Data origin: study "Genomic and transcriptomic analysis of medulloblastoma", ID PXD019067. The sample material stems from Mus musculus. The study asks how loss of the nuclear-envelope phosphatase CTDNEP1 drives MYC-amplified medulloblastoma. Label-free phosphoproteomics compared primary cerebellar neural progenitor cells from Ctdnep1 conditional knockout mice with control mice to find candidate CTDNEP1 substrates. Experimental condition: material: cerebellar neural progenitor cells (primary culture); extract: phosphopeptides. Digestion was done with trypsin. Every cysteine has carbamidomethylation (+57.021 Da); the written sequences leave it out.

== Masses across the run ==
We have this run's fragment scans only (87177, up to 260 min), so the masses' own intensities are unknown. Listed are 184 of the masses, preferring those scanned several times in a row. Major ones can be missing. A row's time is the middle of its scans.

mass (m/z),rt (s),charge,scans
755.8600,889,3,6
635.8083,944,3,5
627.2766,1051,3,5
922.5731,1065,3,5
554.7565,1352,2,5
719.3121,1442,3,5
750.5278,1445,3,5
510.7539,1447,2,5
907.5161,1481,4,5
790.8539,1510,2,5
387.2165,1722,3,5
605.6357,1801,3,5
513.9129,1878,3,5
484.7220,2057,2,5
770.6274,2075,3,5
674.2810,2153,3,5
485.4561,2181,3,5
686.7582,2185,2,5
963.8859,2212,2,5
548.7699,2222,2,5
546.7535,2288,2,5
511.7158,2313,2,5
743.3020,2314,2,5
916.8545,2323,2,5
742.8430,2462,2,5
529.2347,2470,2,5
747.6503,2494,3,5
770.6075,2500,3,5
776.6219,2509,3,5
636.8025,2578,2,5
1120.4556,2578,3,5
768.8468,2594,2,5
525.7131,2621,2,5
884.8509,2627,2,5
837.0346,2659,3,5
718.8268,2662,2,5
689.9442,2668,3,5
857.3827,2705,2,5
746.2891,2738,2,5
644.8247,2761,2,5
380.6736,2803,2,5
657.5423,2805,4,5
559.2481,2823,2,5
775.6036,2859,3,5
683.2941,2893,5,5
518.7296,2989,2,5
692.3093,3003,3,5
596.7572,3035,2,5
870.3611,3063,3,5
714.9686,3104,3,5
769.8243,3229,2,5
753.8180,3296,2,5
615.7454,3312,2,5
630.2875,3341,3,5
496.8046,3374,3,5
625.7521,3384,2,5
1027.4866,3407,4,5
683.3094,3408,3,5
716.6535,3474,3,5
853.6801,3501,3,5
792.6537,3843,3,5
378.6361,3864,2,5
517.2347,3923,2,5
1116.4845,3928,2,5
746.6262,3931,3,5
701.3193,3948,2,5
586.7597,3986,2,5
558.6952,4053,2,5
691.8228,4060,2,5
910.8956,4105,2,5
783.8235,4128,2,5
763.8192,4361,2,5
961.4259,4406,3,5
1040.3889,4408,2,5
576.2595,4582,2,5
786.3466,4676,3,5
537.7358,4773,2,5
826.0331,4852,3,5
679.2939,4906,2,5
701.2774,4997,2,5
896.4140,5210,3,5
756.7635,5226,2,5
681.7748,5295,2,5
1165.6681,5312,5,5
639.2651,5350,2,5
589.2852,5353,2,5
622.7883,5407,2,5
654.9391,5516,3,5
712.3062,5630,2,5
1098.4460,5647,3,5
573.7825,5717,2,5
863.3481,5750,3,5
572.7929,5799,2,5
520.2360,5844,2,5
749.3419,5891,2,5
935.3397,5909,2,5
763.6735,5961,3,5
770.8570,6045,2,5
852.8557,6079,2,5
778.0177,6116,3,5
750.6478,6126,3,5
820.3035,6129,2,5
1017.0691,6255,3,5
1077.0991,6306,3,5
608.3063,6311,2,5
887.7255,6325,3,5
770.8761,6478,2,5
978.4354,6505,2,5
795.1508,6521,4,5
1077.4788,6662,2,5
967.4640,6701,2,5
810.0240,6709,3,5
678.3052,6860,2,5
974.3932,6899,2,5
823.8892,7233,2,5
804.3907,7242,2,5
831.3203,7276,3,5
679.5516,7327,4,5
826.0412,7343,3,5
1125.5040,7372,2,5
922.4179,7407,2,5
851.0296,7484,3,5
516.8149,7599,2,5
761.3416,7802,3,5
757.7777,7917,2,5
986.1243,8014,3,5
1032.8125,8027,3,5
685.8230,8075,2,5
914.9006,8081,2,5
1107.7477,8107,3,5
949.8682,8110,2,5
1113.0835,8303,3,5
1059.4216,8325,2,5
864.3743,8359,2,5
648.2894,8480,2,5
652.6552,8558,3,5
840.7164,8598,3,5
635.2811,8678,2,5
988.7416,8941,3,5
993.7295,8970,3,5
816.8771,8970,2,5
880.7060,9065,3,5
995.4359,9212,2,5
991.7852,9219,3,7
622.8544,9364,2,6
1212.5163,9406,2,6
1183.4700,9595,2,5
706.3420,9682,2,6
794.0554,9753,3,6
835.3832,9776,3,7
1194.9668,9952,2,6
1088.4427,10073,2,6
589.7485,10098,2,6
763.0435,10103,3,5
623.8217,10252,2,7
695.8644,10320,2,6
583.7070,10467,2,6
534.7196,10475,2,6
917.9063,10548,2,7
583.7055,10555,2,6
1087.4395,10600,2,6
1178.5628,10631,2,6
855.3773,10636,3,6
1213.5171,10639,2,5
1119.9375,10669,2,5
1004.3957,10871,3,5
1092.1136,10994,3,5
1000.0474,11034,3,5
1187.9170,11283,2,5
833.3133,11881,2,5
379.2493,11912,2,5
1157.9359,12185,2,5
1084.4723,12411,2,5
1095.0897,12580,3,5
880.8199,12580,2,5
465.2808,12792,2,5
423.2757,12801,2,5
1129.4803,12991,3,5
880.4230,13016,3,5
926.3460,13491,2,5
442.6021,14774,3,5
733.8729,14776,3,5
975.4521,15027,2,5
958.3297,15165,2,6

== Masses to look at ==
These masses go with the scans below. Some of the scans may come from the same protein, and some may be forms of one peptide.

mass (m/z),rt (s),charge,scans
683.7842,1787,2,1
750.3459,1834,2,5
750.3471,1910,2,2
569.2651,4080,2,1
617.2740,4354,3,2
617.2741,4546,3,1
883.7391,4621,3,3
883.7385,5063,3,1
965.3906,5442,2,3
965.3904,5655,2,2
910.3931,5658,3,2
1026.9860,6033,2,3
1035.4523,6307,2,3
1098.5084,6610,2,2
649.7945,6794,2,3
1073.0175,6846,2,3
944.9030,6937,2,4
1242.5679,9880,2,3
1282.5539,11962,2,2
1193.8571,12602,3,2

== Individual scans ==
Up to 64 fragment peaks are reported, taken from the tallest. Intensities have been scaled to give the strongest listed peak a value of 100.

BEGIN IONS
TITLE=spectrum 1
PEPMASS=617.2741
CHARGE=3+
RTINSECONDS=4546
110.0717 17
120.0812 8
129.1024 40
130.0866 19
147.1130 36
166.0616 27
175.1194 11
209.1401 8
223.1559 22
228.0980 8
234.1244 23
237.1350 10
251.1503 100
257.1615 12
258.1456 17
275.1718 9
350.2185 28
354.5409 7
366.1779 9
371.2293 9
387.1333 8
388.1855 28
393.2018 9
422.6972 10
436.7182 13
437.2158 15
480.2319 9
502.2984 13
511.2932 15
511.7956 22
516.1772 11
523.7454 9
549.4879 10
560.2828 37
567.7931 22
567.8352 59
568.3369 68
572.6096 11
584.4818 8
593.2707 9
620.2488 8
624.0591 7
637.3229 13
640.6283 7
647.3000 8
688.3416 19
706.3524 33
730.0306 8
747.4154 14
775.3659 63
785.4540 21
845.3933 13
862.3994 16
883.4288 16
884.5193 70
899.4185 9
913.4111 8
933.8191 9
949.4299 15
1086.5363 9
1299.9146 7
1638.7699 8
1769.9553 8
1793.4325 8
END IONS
Ion assignments: 147.1130 [y1] | 775.3659 [y6] | 388.1855 [y6(2+)] | 862.3994 [y7] | 949.4299 [y8] | 523.7454 [y9(2+)] | 366.1779 [b3] | 437.2158 [b4] | 129.1024 [y1-18] | 130.0866 [y1-17] | 371.2293 [y3-18] | 422.6972 [y7-18(2+)] | 706.3524 [b7-98] | 387.1333 [int. PCE] | 516.1772 [int. PCEE] | 110.0717 [H immonium]
Ranking:
1) LDHALSS[Phospho]PSSPCEEIK: moderate, 80%
2) LDHALS[Phospho]SPSSPCEEIK: very low, 10%
3) LHDALSS[Phospho]PSSPCEEIK: very low, 5%

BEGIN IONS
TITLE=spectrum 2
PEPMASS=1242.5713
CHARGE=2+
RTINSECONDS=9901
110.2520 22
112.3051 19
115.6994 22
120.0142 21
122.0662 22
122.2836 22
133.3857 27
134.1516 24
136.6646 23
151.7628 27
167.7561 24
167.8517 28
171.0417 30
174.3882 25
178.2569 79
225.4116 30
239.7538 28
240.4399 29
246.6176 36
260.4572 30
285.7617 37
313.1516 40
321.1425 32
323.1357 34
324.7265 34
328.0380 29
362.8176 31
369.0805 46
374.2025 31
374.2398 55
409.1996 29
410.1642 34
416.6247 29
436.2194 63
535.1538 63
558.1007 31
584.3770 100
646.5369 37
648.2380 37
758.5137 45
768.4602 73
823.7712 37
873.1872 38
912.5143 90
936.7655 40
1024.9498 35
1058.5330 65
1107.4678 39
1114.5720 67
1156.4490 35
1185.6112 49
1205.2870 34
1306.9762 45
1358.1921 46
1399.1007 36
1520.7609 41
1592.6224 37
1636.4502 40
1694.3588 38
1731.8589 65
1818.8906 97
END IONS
Ion assignments: 374.2398 [y4] | 584.3770 [y6] | 768.4602 [y8] | 912.5143 [y10] | 1114.5720 [y12] | 1185.6112 [y13] | 1520.7609 [y16] | 1731.8589 [y18] | 1818.8906 [y19] | 1058.5330 [y22(2+)] | 369.0805 [b3] | 535.1538 [b5-18] | 648.2380 [b6-18] | 313.1516 [int. PNT]
Ranking:
1) NSS[Phospho]PSISPNTSFASDGSPSPLGGIK: moderate, 75%
2) NS[Phospho]SPSISPNTSFASDGSPSPLGGIK: very low, 15%
Too few site-determining ions to place the modification firmly.

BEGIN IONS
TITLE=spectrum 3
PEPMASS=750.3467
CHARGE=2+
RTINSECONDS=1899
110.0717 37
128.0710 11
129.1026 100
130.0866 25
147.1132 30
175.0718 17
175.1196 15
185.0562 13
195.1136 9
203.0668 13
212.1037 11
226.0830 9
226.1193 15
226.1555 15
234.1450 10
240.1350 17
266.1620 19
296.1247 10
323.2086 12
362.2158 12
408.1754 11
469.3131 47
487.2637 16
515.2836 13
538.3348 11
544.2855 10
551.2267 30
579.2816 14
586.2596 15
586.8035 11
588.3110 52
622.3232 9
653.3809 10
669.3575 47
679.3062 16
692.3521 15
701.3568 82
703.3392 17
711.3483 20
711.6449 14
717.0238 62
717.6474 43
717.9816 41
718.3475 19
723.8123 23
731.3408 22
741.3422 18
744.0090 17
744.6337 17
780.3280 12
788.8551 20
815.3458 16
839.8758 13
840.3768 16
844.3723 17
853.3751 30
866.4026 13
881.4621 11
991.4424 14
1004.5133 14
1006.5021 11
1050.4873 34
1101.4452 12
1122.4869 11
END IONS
Ion assignments: 147.1132 [y1] | 234.1450 [y2] | 579.2816 [y5] | 1004.5133 [y9] | 586.2596 [y10(2+)] | 129.1026 [y1-18] | 130.0866 [y1-17] | 515.2836 [y5-64] | 586.8035 [y11-98(2+)] | 622.3232 [y12-98(2+)] | 212.1037 [b3-18] | 701.3568 [precursor-98(2+)] | 718.3475 [precursor-64(2+)] | 741.3422 [precursor-18(2+)]
Ranking:
1) ASAVS[Phospho]PEKAPM[Oxidation]TSK: very high, 99%

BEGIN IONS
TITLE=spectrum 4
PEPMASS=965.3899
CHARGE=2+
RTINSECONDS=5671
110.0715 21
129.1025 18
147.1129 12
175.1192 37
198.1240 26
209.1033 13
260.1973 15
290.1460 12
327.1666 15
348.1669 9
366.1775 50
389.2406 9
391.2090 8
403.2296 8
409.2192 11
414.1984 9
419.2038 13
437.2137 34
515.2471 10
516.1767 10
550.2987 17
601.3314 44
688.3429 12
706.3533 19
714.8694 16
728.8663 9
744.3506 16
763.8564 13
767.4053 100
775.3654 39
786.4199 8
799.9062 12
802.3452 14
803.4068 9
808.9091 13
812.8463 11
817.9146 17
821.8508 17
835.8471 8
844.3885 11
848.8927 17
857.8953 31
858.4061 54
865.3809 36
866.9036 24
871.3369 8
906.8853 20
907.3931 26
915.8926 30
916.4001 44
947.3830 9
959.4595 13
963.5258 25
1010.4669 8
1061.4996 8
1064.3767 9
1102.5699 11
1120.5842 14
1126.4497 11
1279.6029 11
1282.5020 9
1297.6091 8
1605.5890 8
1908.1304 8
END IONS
Ion assignments: 147.1129 [y1] | 260.1973 [y2] | 389.2406 [y3] | 775.3654 [y6] | 1126.4497 [y9] | 366.1775 [b3] | 437.2137 [b4] | 550.2987 [b5] | 129.1025 [y1-18] | 844.3885 [y7-98] | 1282.5020 [y11-98] | 802.3452 [y14-98(2+)] | 348.1669 [b3-18] | 419.2038 [b4-18] | 706.3533 [b7-98] | 803.4068 [b8-98] | 409.2192 [a4] | 916.4001 [precursor-98(2+)] | 516.1767 [int. PCEE] | 110.0715 [H immonium]
Ranking:
1) LDHALS[Phospho]SPSS[Phospho]PCEEIK: low, 45%
2) LDHALSS[Phospho]PSS[Phospho]PCEEIK: low, 45%
3) LDHALS[Phospho]SPS[Phospho]SPCEEIK: very low, 5%
4) LDHALSS[Phospho]PS[Phospho]SPCEEIK: very low, 5%
Too few site-determining ions to place the modification firmly.

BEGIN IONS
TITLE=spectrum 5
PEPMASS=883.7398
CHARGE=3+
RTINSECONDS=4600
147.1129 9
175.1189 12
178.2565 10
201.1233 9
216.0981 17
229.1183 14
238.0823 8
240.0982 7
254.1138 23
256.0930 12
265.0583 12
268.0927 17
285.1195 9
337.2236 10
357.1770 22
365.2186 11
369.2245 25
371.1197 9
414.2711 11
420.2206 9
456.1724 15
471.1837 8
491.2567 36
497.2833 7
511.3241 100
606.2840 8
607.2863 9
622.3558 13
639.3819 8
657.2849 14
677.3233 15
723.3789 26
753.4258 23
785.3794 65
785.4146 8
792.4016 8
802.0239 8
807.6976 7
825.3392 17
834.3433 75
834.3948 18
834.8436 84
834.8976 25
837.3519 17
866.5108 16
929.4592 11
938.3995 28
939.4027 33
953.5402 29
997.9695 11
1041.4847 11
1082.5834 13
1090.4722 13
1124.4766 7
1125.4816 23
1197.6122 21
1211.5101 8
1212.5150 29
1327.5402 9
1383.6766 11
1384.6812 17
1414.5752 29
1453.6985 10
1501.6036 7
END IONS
Ion assignments: 175.1189 [y1] | 369.2245 [y3] | 497.2833 [y4] | 723.3789 [y6] | 1090.4722 [y19(2+)] | 807.6976 [y21(3+)] | 229.1183 [b2] | 357.1770 [b3] | 792.4016 [y7-98] | 929.4592 [y8-98] | 997.9695 [y18-98(2+)] | 1041.4847 [y19-98(2+)] | 201.1233 [a2]
Ranking:
1) VEQLSSGLEHDNLEAHS[Phospho]PEQPPR: high, 90%

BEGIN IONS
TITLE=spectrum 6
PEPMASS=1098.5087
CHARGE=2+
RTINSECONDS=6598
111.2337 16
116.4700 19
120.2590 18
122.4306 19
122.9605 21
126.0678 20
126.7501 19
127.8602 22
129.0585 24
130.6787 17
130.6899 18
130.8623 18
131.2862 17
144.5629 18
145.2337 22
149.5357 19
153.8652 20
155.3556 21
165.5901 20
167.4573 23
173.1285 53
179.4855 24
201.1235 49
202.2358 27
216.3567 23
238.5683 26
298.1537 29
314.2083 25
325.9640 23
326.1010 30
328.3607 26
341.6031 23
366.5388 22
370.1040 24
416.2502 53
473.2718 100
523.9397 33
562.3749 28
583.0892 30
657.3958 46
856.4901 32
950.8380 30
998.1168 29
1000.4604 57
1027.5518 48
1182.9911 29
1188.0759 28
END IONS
Ion assignments: 416.2502 [y4] | 473.2718 [y5] | 657.3958 [y7] | 856.4901 [y9] | 1027.5518 [y11] | 201.1235 [b2] | 314.2083 [b3] | 173.1285 [a2]
Ranking:
1) TVLASET[Phospho]EEEGNAQALGPTAK: low, 45%
2) TVLAS[Phospho]ETEEEGNAQALGPTAK: low, 45%
Too few site-determining ions to place the modification firmly.

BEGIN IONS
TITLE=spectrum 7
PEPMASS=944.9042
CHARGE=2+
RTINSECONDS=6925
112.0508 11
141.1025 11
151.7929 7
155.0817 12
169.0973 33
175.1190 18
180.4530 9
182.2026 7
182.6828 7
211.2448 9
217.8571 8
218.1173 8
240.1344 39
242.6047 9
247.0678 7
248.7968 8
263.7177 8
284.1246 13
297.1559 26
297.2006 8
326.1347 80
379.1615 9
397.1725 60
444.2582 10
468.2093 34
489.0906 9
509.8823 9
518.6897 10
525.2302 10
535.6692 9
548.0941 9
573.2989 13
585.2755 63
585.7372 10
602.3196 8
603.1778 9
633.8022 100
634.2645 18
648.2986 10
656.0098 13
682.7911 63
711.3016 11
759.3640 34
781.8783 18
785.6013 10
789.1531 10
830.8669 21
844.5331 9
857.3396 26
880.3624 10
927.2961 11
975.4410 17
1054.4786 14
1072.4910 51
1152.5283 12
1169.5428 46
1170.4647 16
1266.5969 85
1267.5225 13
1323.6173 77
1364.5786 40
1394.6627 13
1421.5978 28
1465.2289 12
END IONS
Ion assignments: 175.1190 [y1] | 857.3396 [y7] | 1170.4647 [y10] | 585.7372 [y10(2+)] | 1267.5225 [y11] | 634.2645 [y11(2+)] | 1364.5786 [y12] | 682.7911 [y12(2+)] | 1421.5978 [y13] | 711.3016 [y13(2+)] | 830.8669 [y16(2+)] | 326.1347 [b3] | 397.1725 [b4] | 468.2093 [b5] | 525.2302 [b6] | 444.2582 [y4-98] | 573.2989 [y5-98] | 759.3640 [y7-98] | 975.4410 [y9-98] | 1072.4910 [y10-98] | 1169.5428 [y11-98] | 585.2755 [y11-98(2+)] | 1266.5969 [y12-98] | 633.8022 [y12-98(2+)] | 1323.6173 [y13-98] | 1394.6627 [y14-98] | 781.8783 [y16-98(2+)] | 379.1615 [b4-18] | 141.1025 [int. PA-28] | 155.0817 [int. GP] | 169.0973 [int. PA] | 240.1344 [int. PAA] | 284.1246 [int. DPA] | 297.1559 [int. PAAG]
Ranking:
1) [Acetyl]-ADPAAGPPPSEGEES[Phospho]TVR: moderate, 65%
2) [Acetyl]-ADPAAGPPPSEGEEST[Phospho]VR: very low, 30%
Too few site-determining ions to place the modification firmly.

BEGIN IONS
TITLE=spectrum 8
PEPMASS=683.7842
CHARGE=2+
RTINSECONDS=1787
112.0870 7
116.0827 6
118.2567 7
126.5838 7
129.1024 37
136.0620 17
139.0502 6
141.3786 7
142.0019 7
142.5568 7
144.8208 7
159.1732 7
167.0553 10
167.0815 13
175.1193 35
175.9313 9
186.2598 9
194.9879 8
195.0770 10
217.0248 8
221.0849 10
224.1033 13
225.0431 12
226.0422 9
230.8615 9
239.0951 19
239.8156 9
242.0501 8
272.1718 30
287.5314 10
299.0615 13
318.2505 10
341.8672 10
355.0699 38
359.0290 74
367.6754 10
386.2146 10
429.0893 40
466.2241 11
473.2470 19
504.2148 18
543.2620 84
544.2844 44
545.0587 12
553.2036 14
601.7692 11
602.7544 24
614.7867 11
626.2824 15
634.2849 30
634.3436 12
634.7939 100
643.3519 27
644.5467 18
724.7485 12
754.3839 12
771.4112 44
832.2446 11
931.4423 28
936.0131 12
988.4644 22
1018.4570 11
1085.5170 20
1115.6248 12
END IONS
Ion assignments: 175.1193 [y1] | 272.1718 [y2] | 386.2146 [y3] | 473.2470 [y4] | 544.2844 [y5] | 643.3519 [y6] | 771.4112 [y7] | 931.4423 [y8] | 466.2241 [y8(2+)] | 988.4644 [y9] | 1085.5170 [y10] | 543.2620 [y10(2+)] | 754.3839 [y7-17] | 634.7939 [precursor-98(2+)] | 112.0870 [R-17 immonium]
Ranking:
1) NS[Phospho]PGCQVASNPR: very high, 99%

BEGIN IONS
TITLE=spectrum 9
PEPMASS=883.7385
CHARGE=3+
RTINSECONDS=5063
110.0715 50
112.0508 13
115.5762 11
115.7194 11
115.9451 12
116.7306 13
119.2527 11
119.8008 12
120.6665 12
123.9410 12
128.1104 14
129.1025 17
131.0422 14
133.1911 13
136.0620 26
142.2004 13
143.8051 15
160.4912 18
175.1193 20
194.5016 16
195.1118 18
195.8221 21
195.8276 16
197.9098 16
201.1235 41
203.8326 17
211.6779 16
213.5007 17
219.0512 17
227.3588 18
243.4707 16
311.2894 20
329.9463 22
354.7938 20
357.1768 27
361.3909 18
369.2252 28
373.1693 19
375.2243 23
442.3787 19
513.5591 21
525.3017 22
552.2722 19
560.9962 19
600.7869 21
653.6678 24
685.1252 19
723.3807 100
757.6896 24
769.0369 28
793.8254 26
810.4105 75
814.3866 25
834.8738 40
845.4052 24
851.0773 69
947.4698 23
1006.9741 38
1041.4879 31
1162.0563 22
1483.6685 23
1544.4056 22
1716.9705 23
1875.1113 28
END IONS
The same precursor as scan 5, but 8 min later. A modification may sit on another residue here, which would move the fragments between the two sites. Recurring here: scan 5's b3, y1, y3 and y6.
Ion assignments: 175.1193 [y1] | 369.2252 [y3] | 723.3807 [y6] | 810.4105 [y7] | 947.4698 [y8] | 1006.9741 [y18(2+)] | 357.1768 [b3] | 1041.4879 [y19-98(2+)] | 1162.0563 [y21-98(2+)] | 201.1235 [a2] | 851.0773 [precursor-98(3+)] | 110.0715 [H immonium]
Ranking:
1) VEQLS[Phospho]SGLEHDNLEAHSPEQPPR: high, 85%

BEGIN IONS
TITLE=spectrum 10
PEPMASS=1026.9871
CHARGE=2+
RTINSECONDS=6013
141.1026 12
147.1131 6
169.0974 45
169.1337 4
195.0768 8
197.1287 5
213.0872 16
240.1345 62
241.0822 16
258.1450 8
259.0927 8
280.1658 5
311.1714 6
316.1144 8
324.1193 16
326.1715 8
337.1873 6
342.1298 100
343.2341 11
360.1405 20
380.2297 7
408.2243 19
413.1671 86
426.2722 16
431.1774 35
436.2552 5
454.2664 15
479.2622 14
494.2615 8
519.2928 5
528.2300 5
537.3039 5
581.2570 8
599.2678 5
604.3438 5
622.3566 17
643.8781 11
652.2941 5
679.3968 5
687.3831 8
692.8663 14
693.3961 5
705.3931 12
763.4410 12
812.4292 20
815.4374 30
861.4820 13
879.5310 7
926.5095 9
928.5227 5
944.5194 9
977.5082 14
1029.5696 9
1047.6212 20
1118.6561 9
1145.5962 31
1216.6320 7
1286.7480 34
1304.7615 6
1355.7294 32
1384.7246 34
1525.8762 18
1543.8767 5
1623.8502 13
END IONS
Ion assignments: 604.3438 [y5] | 815.4374 [y7] | 928.5227 [y8] | 1029.5696 [y9] | 1355.7294 [y12]
Ranking:
1) STSSS[Phospho]PAPTQTLPNSITQR: low, 40%
2) S[Phospho]TSSSPAPTQTLPNSITQR: low, 40%
3) STSS[Phospho]SPAPTQTLPNSITQR: very low, 10%
Too few site-determining ions to place the modification firmly.

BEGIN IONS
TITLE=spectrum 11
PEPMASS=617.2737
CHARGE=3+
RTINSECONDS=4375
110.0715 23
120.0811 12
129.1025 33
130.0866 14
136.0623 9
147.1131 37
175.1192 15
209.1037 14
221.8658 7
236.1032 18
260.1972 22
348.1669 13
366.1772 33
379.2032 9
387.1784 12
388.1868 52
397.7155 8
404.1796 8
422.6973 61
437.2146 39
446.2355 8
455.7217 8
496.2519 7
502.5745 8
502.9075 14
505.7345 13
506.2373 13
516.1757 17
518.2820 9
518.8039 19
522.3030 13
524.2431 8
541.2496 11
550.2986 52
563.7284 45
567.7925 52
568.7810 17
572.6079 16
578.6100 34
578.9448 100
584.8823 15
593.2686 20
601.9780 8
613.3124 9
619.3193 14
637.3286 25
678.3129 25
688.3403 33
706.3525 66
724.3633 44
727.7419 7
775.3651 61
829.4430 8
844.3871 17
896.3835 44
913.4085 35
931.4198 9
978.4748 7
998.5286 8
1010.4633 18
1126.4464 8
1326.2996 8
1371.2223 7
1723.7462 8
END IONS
Ion assignments: 147.1131 [y1] | 260.1972 [y2] | 518.2820 [y4] | 678.3129 [y5] | 775.3651 [y6] | 388.1868 [y6(2+)] | 1126.4464 [y9] | 563.7284 [y9(2+)] | 366.1772 [b3] | 437.2146 [b4] | 550.2986 [b5] | 637.3286 [b6] | 724.3633 [b7] | 129.1025 [y1-18] | 130.0866 [y1-17] | 844.3871 [y7-98] | 422.6973 [y7-98(2+)] | 931.4198 [y8-98] | 348.1669 [b3-18] | 619.3193 [b6-18] | 706.3525 [b7-18] | 522.3030 [a5] | 209.1037 [int. HA] | 516.1757 [int. PCEE] | 110.0715 [H immonium]
Ranking:
1) LDHALSSPSS[Phospho]PCEEIK: very high, 98%

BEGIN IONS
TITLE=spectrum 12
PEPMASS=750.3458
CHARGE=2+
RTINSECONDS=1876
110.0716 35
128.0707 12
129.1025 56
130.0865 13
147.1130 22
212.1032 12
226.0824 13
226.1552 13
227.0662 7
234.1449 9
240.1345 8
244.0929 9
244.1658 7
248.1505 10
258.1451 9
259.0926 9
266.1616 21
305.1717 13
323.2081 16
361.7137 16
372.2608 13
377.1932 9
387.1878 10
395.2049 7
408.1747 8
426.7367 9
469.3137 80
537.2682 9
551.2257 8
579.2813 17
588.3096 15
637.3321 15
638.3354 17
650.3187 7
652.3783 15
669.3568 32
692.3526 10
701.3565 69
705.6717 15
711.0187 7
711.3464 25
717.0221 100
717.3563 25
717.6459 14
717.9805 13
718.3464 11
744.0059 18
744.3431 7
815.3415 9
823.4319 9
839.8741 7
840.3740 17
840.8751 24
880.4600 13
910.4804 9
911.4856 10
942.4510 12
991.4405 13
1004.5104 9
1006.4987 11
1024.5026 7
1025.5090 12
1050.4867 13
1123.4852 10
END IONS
The same precursor as scan 3 and at about the same time. Recurring here: scan 3's y1, y2, y5 and y9.
Ion assignments: 147.1130 [y1] | 234.1449 [y2] | 579.2813 [y5] | 650.3187 [y6] | 1004.5104 [y9] | 129.1025 [y1-18] | 130.0865 [y1-17] | 537.2682 [y10-98(2+)] | 212.1032 [b3-18] | 823.4319 [b9-98] | 701.3565 [precursor-98(2+)] | 718.3464 [precursor-64(2+)]
Ranking:
1) ASAVS[Phospho]PEKAPM[Oxidation]TSK: high, 90%

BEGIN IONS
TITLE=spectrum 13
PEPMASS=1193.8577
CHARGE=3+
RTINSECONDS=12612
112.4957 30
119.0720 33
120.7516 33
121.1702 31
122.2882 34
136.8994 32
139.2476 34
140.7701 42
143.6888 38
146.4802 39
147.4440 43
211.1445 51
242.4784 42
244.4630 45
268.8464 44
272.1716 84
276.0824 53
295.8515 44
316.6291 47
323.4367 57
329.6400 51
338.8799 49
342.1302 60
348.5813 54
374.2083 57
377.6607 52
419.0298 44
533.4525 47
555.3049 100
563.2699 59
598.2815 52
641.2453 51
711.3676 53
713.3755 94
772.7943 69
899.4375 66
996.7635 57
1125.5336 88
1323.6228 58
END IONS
Ion assignments: 272.1716 [y2] | 555.3049 [y4] | 713.3755 [y6] | 899.4375 [y8] | 1125.5336 [y10] | 563.2699 [y10(2+)] | 598.2815 [b6] | 711.3676 [b7] | 342.1302 [int. PED] | 374.2083 [int. PLY]
Ranking:
1) ETAAQPLPLYDTPYEPEDEGAS[Phospho]PEGEGTPWPR: low, 45%
2) ETAAQPLPLYDT[Phospho]PYEPEDEGASPEGEGTPWPR: very low, 10%
Too few site-determining ions to place the modification firmly.

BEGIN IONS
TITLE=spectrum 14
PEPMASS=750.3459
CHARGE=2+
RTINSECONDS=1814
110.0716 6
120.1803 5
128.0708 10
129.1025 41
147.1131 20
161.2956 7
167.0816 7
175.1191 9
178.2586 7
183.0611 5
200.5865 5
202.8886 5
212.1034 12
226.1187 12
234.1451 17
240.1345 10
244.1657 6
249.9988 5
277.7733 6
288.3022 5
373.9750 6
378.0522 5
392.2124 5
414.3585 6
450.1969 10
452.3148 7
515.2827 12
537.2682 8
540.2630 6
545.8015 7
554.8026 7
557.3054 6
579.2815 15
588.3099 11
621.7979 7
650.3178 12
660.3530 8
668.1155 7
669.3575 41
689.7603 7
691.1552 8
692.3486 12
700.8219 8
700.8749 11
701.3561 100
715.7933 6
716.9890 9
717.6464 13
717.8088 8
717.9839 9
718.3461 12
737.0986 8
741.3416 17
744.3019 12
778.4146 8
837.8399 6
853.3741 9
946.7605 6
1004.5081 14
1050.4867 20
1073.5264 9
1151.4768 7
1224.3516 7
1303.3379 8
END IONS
Same precursor as scan 12. Shared peaks include scan 12's y1, y2, y5, y6 and y9.
Ion assignments: 147.1131 [y1] | 234.1451 [y2] | 579.2815 [y5] | 650.3178 [y6] | 778.4146 [y7] | 1004.5081 [y9] | 129.1025 [y1-18] | 515.2827 [y5-64] | 1073.5264 [y10-98] | 537.2682 [y10-98(2+)] | 212.1034 [b3-18] | 701.3561 [precursor-98(2+)] | 718.3461 [precursor-64(2+)] | 741.3416 [precursor-18(2+)]
Ranking:
1) ASAVS[Phospho]PEKAPM[Oxidation]TSK: very high, 98%

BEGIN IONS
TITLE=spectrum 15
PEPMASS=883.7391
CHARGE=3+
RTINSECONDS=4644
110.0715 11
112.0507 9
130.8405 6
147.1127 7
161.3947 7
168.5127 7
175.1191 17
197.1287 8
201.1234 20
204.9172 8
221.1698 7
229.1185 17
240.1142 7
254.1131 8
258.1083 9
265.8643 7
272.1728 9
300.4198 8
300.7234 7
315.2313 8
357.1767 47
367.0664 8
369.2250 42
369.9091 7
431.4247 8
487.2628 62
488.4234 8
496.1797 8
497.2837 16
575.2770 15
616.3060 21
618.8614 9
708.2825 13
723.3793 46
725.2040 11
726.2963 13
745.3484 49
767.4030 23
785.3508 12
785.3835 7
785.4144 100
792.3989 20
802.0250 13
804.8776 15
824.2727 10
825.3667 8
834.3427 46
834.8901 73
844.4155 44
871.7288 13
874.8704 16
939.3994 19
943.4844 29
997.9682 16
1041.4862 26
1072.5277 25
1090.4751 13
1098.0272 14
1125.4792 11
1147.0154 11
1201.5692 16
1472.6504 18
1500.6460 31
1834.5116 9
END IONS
Same precursor as scan 9, but 7 min earlier. A modification may sit on another residue here, which would move the fragments between the two sites. The peaks in common include that scan's b3, y1, y3 and y6.
Ion assignments: 175.1191 [y1] | 272.1728 [y2] | 369.2250 [y3] | 497.2837 [y4] | 723.3793 [y6] | 1090.4751 [y19(2+)] | 1147.0154 [y20(2+)] | 229.1185 [b2] | 357.1767 [b3] | 792.3989 [y7-98] | 804.8776 [y14-98(2+)] | 997.9682 [y18-98(2+)] | 1041.4862 [y19-98(2+)] | 1098.0272 [y20-98(2+)] | 201.1234 [a2] | 496.1797 [int. EHDN] | 110.0715 [H immonium]
Ranking:
1) VEQLSSGLEHDNLEAHS[Phospho]PEQPPR: very high, 99%

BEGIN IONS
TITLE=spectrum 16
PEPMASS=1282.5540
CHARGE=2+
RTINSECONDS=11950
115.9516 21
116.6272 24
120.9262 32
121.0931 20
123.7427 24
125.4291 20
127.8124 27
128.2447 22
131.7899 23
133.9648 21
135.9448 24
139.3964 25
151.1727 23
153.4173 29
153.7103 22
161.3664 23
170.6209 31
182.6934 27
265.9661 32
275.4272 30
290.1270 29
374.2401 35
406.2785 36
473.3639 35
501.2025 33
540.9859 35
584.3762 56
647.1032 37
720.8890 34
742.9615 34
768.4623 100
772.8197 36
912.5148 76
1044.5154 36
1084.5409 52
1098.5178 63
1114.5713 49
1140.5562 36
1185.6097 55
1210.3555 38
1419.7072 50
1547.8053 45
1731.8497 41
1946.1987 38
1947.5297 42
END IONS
Ion assignments: 374.2401 [y4] | 584.3762 [y6] | 768.4623 [y8] | 912.5148 [y10] | 1114.5713 [y12] | 1185.6097 [y13] | 1419.7072 [y15] | 1731.8497 [y18] | 1098.5178 [y22(2+)]
Ranking:
1) NSS[Phospho]PSIS[Phospho]PNTSFASDGSPSPLGGIK: low, 40%
2) NSS[Phospho]PS[Phospho]ISPNTSFASDGSPSPLGGIK: very low, 15%
3) NS[Phospho]SPSIS[Phospho]PNTSFASDGSPSPLGGIK: very low, 10%
4) NS[Phospho]S[Phospho]PSISPNTSFASDGSPSPLGGIK: very low, 10%
Too few site-determining ions to place the modification firmly.

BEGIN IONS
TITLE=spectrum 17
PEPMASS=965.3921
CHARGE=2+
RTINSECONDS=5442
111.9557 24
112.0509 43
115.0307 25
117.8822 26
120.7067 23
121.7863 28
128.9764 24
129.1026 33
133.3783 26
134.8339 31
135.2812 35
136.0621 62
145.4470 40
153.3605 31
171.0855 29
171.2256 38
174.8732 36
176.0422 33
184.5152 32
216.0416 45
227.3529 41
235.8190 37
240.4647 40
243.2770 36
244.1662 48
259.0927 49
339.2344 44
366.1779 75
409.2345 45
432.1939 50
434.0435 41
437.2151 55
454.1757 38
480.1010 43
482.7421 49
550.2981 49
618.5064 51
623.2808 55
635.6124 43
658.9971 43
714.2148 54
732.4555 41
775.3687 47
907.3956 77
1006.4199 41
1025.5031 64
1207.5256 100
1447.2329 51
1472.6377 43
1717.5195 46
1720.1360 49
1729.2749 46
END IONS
Ion assignments: 775.3687 [y6] | 366.1779 [b3] | 437.2151 [b4] | 550.2981 [b5] | 129.1026 [y1-18]
Ranking:
1) LDHALS[Phospho]S[Phospho]PSSPCEEIK: very low, 35%
2) LDHALS[Phospho]SPSS[Phospho]PCEEIK: very low, 25%
3) LDHALSS[Phospho]PSS[Phospho]PCEEIK: very low, 15%
4) LDHALS[Phospho]SPS[Phospho]SPCEEIK: very low, 5%
Too few site-determining ions to place the modification firmly.

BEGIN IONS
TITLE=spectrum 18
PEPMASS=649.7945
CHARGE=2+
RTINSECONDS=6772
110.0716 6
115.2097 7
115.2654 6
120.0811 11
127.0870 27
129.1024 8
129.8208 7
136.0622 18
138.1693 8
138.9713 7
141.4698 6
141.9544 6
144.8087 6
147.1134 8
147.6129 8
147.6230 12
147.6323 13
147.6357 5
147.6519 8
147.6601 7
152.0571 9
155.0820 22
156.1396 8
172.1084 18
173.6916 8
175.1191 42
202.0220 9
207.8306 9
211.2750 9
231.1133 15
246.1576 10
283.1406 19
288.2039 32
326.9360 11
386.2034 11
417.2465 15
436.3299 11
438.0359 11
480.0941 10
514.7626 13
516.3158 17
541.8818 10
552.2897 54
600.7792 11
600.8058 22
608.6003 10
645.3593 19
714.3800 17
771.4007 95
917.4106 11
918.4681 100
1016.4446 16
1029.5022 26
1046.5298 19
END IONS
Ion assignments: 175.1191 [y1] | 288.2039 [y2] | 417.2465 [y3] | 516.3158 [y4] | 645.3593 [y5] | 1016.4446 [y8] | 155.0820 [b2] | 283.1406 [b3] | 714.3800 [y6-98] | 771.4007 [y7-98] | 386.2034 [y7-98(2+)] | 918.4681 [y8-98] | 1046.5298 [y9-98] | 127.0870 [a2] | 600.8058 [precursor-98(2+)] | 120.0811 [F immonium]
Ranking:
1) GPQFGS[Phospho]EVELR: very high, 99%

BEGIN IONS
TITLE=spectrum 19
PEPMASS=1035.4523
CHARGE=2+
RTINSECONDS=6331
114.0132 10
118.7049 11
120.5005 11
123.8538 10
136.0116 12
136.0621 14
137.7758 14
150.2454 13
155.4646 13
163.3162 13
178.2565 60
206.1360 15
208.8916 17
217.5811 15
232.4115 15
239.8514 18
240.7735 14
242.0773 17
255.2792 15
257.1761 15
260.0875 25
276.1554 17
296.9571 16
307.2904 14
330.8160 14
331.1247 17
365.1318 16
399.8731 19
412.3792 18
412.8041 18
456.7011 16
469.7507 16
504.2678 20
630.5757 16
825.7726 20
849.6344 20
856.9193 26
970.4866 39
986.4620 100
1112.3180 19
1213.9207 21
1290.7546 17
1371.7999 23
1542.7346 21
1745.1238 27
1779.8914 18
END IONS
Ion assignments: 276.1554 [y2] | 504.2678 [y4] | 970.4866 [y8] | 260.0875 [b3] | 331.1247 [b4] | 1542.7346 [y14-98] | 856.9193 [y16-98(2+)] | 242.0773 [b3-18] | 986.4620 [precursor-98(2+)]
Ranking:
1) GSDAVSETS[Phospho]SVSHIEDLEK: very low, 35%
2) GSDAVSET[Phospho]SSVSHIEDLEK: very low, 25%
3) GSDAVSETSS[Phospho]VSHIEDLEK: very low, 20%
4) GSDAVS[Phospho]ETSSVSHIEDLEK: very low, 10%
Too few site-determining ions to place the modification firmly.

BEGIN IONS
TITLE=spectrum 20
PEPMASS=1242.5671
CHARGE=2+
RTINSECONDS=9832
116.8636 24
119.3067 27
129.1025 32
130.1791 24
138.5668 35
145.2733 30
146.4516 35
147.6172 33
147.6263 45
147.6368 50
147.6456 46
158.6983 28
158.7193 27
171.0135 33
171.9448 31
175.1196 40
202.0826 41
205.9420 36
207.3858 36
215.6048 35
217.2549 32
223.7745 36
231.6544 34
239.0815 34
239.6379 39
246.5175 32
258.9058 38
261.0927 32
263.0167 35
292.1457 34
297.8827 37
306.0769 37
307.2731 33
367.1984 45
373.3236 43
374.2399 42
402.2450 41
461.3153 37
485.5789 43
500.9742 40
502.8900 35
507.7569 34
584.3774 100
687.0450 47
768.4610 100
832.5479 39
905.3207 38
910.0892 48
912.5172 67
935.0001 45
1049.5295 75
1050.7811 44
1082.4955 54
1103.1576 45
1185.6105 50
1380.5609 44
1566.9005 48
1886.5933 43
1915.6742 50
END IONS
Ion assignments: 374.2399 [y4] | 584.3774 [y6] | 768.4610 [y8] | 912.5172 [y10] | 1185.6105 [y13] | 202.0826 [b2] | 129.1025 [y1-18] | 1049.5295 [y22-98(2+)]
Ranking:
1) NSSPSIS[Phospho]PNTSFASDGSPSPLGGIK: low, 55%
2) NSSPS[Phospho]ISPNTSFASDGSPSPLGGIK: very low, 15%
3) NSSPSISPNTS[Phospho]FASDGSPSPLGGIK: very low, 5%
4) NSS[Phospho]PSISPNTSFASDGSPSPLGGIK: very low, 5%
Too few site-determining ions to place the modification firmly.

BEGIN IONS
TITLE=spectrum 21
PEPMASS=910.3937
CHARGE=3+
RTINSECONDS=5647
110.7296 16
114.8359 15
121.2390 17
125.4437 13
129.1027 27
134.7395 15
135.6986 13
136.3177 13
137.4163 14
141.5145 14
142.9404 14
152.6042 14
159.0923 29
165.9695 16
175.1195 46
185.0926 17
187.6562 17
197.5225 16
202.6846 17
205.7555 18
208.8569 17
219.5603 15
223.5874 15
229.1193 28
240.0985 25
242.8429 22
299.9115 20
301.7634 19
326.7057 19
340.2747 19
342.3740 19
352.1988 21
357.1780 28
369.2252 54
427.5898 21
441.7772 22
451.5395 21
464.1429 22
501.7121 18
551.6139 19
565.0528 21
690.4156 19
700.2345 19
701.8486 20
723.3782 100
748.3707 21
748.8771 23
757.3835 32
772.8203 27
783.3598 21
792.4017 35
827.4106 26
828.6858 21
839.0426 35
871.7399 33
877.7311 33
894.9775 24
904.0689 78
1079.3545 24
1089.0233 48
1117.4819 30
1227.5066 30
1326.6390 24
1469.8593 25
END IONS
Ion assignments: 175.1195 [y1] | 369.2252 [y3] | 723.3782 [y6] | 229.1193 [b2] | 357.1780 [b3] | 352.1988 [y3-17] | 792.4017 [y7-98] | 877.7311 [precursor-98(3+)]
Ranking:
1) VEQLS[Phospho]SGLEHDNLEAHS[Phospho]PEQPPR: low, 50%
2) VEQLSS[Phospho]GLEHDNLEAHS[Phospho]PEQPPR: low, 40%
Too few site-determining ions to place the modification firmly.

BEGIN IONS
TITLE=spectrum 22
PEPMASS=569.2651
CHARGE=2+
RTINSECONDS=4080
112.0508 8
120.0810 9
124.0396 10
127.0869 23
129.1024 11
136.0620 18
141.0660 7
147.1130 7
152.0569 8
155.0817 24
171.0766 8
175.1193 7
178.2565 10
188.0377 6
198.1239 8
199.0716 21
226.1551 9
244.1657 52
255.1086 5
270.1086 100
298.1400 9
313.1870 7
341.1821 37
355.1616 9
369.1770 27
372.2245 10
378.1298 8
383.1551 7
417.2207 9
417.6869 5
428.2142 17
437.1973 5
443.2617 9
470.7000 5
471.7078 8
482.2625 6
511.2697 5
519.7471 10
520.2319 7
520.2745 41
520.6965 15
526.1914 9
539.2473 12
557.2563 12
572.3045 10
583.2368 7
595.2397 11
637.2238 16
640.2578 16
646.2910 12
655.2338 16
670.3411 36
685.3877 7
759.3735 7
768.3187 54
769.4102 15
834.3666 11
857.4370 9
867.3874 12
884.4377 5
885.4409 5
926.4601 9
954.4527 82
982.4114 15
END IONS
Ion assignments: 147.1130 [y1] | 244.1657 [y2] | 372.2245 [y4] | 443.2617 [y5] | 572.3045 [y6] | 685.3877 [y7] | 857.4370 [y9] | 129.1024 [y1-18] | 226.1551 [y2-18] | 926.4601 [y10-98] | 355.1616 [b4-98] | 520.2745 [precursor-98(2+)]
Ranking:
1) LS[Phospho]GDLEAGAPK: very high, 99%

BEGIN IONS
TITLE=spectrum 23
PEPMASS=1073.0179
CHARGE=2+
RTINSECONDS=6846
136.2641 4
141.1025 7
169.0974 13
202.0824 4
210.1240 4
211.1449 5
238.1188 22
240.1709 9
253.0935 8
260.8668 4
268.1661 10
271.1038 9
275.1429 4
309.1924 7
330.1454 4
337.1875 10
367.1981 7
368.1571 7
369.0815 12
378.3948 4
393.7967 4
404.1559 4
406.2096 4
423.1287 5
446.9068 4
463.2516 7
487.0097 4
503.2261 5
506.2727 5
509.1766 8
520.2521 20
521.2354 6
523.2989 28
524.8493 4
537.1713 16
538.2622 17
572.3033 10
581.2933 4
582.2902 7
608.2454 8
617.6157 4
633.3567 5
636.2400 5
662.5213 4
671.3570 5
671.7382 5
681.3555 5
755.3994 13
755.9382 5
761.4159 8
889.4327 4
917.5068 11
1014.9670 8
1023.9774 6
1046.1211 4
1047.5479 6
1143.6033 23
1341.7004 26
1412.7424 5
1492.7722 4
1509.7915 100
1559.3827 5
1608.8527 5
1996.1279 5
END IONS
Ion assignments: 463.2516 [y4] | 633.3567 [y6] | 761.4159 [y7] | 917.5068 [y9] | 1143.6033 [y11] | 572.3033 [y11(2+)] | 1341.7004 [y13] | 671.3570 [y13(2+)] | 1412.7424 [y14] | 1509.7915 [y15] | 755.3994 [y15(2+)] | 1608.8527 [y16] | 202.0824 [b2] | 369.0815 [b3] | 537.1713 [b5] | 636.2400 [b6] | 1492.7722 [y15-17] | 271.1038 [b3-98] | 368.1571 [b4-98] | 538.2622 [b6-98] | 509.1766 [a5] | 608.2454 [a6] | 141.1025 [int. PA-28] | 169.0974 [int. PA] | 268.1661 [int. PAV] | 367.1981 [int. PAPT] | 423.1287 [int. SS[Phospho]PA] | 581.2933 [int. PTPEGV] | 582.2902 [int. PEGVQA]
Ranking:
1) NSS[Phospho]PAVPAPTPEGVQAVNTTK: very high, 98%

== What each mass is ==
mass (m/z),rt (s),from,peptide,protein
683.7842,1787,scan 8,NS[Phospho]PGCQVASNPR,Xrn2
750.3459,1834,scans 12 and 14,ASAVS[Phospho]PEKAPM[Oxidation]TSK,Tcof1
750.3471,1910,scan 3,ASAVS[Phospho]PEKAPM[Oxidation]TSK,Tcof1
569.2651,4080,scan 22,LS[Phospho]GDLEAGAPK,Tcof1
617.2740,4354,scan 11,LDHALSSPSS[Phospho]PCEEIK,Phyhipl
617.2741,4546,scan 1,LDHALSS[Phospho]PSSPCEEIK (site uncertain),Phyhipl
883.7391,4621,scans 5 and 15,VEQLSSGLEHDNLEAHS[Phospho]PEQPPR,Pdxdc1
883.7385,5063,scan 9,VEQLS[Phospho]SGLEHDNLEAHSPEQPPR,Pdxdc1
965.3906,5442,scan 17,LDHALS[Phospho]S[Phospho]PSSPCEEIK (only a guess),"Phyhipl, if the peptide is right"
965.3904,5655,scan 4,LDHALS[Phospho]SPSS[Phospho]PCEEIK (site uncertain),Phyhipl
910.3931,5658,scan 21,VEQLS[Phospho]SGLEHDNLEAHS[Phospho]PEQPPR (site uncertain),Pdxdc1
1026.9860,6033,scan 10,STSSS[Phospho]PAPTQTLPNSITQR (site uncertain),Tcof1
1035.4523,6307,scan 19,GSDAVSETS[Phospho]SVSHIEDLEK (site uncertain),Pdxdc1
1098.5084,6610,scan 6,TVLASET[Phospho]EEEGNAQALGPTAK (site uncertain),Tcof1
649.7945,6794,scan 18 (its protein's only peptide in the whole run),GPQFGS[Phospho]EVELR,Ace (rests on one peptide)
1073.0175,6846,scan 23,NSS[Phospho]PAVPAPTPEGVQAVNTTK,Tcof1
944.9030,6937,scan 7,[Acetyl]-ADPAAGPPPSEGEES[Phospho]TVR (site uncertain),Prkcb
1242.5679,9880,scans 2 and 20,NSS[Phospho]PSISPNTSFASDGSPSPLGGIK (site uncertain),Xrn2
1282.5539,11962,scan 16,NSS[Phospho]PSIS[Phospho]PNTSFASDGSPSPLGGIK (only a guess),"Xrn2, if the peptide is right"
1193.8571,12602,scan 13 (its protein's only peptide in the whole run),ETAAQPLPLYDTPYEPEDEGAS[Phospho]PEGEGTPWPR (only a guess),"Shf, if the peptide is right (rests on one peptide)"

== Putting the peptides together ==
- Scans 2 and 8: 2 peptides of 5'-3' exoribonuclease 2 (Xrn2, Q9DBR1). These scans cover residues 447-458 and 469-493 of its 951 residues. Scans 16 and 20 may belong here too.
- Scans 3, 6, 10, 12, 14, 22 and 23: 5 peptides of Treacle protein (Tcof1, O08784). These scans cover residues 165-185, 851-871, 1124-1142, 1190-1200 and 1212-1225 of its 1320 residues.
- Scans 5, 9, 15, 19 and 21: 2 peptides of Pyridoxal-dependent decarboxylase domain-containing protein 1 (Pdxdc1, Q99K01). These scans cover residues 713-754 of its 787 residues.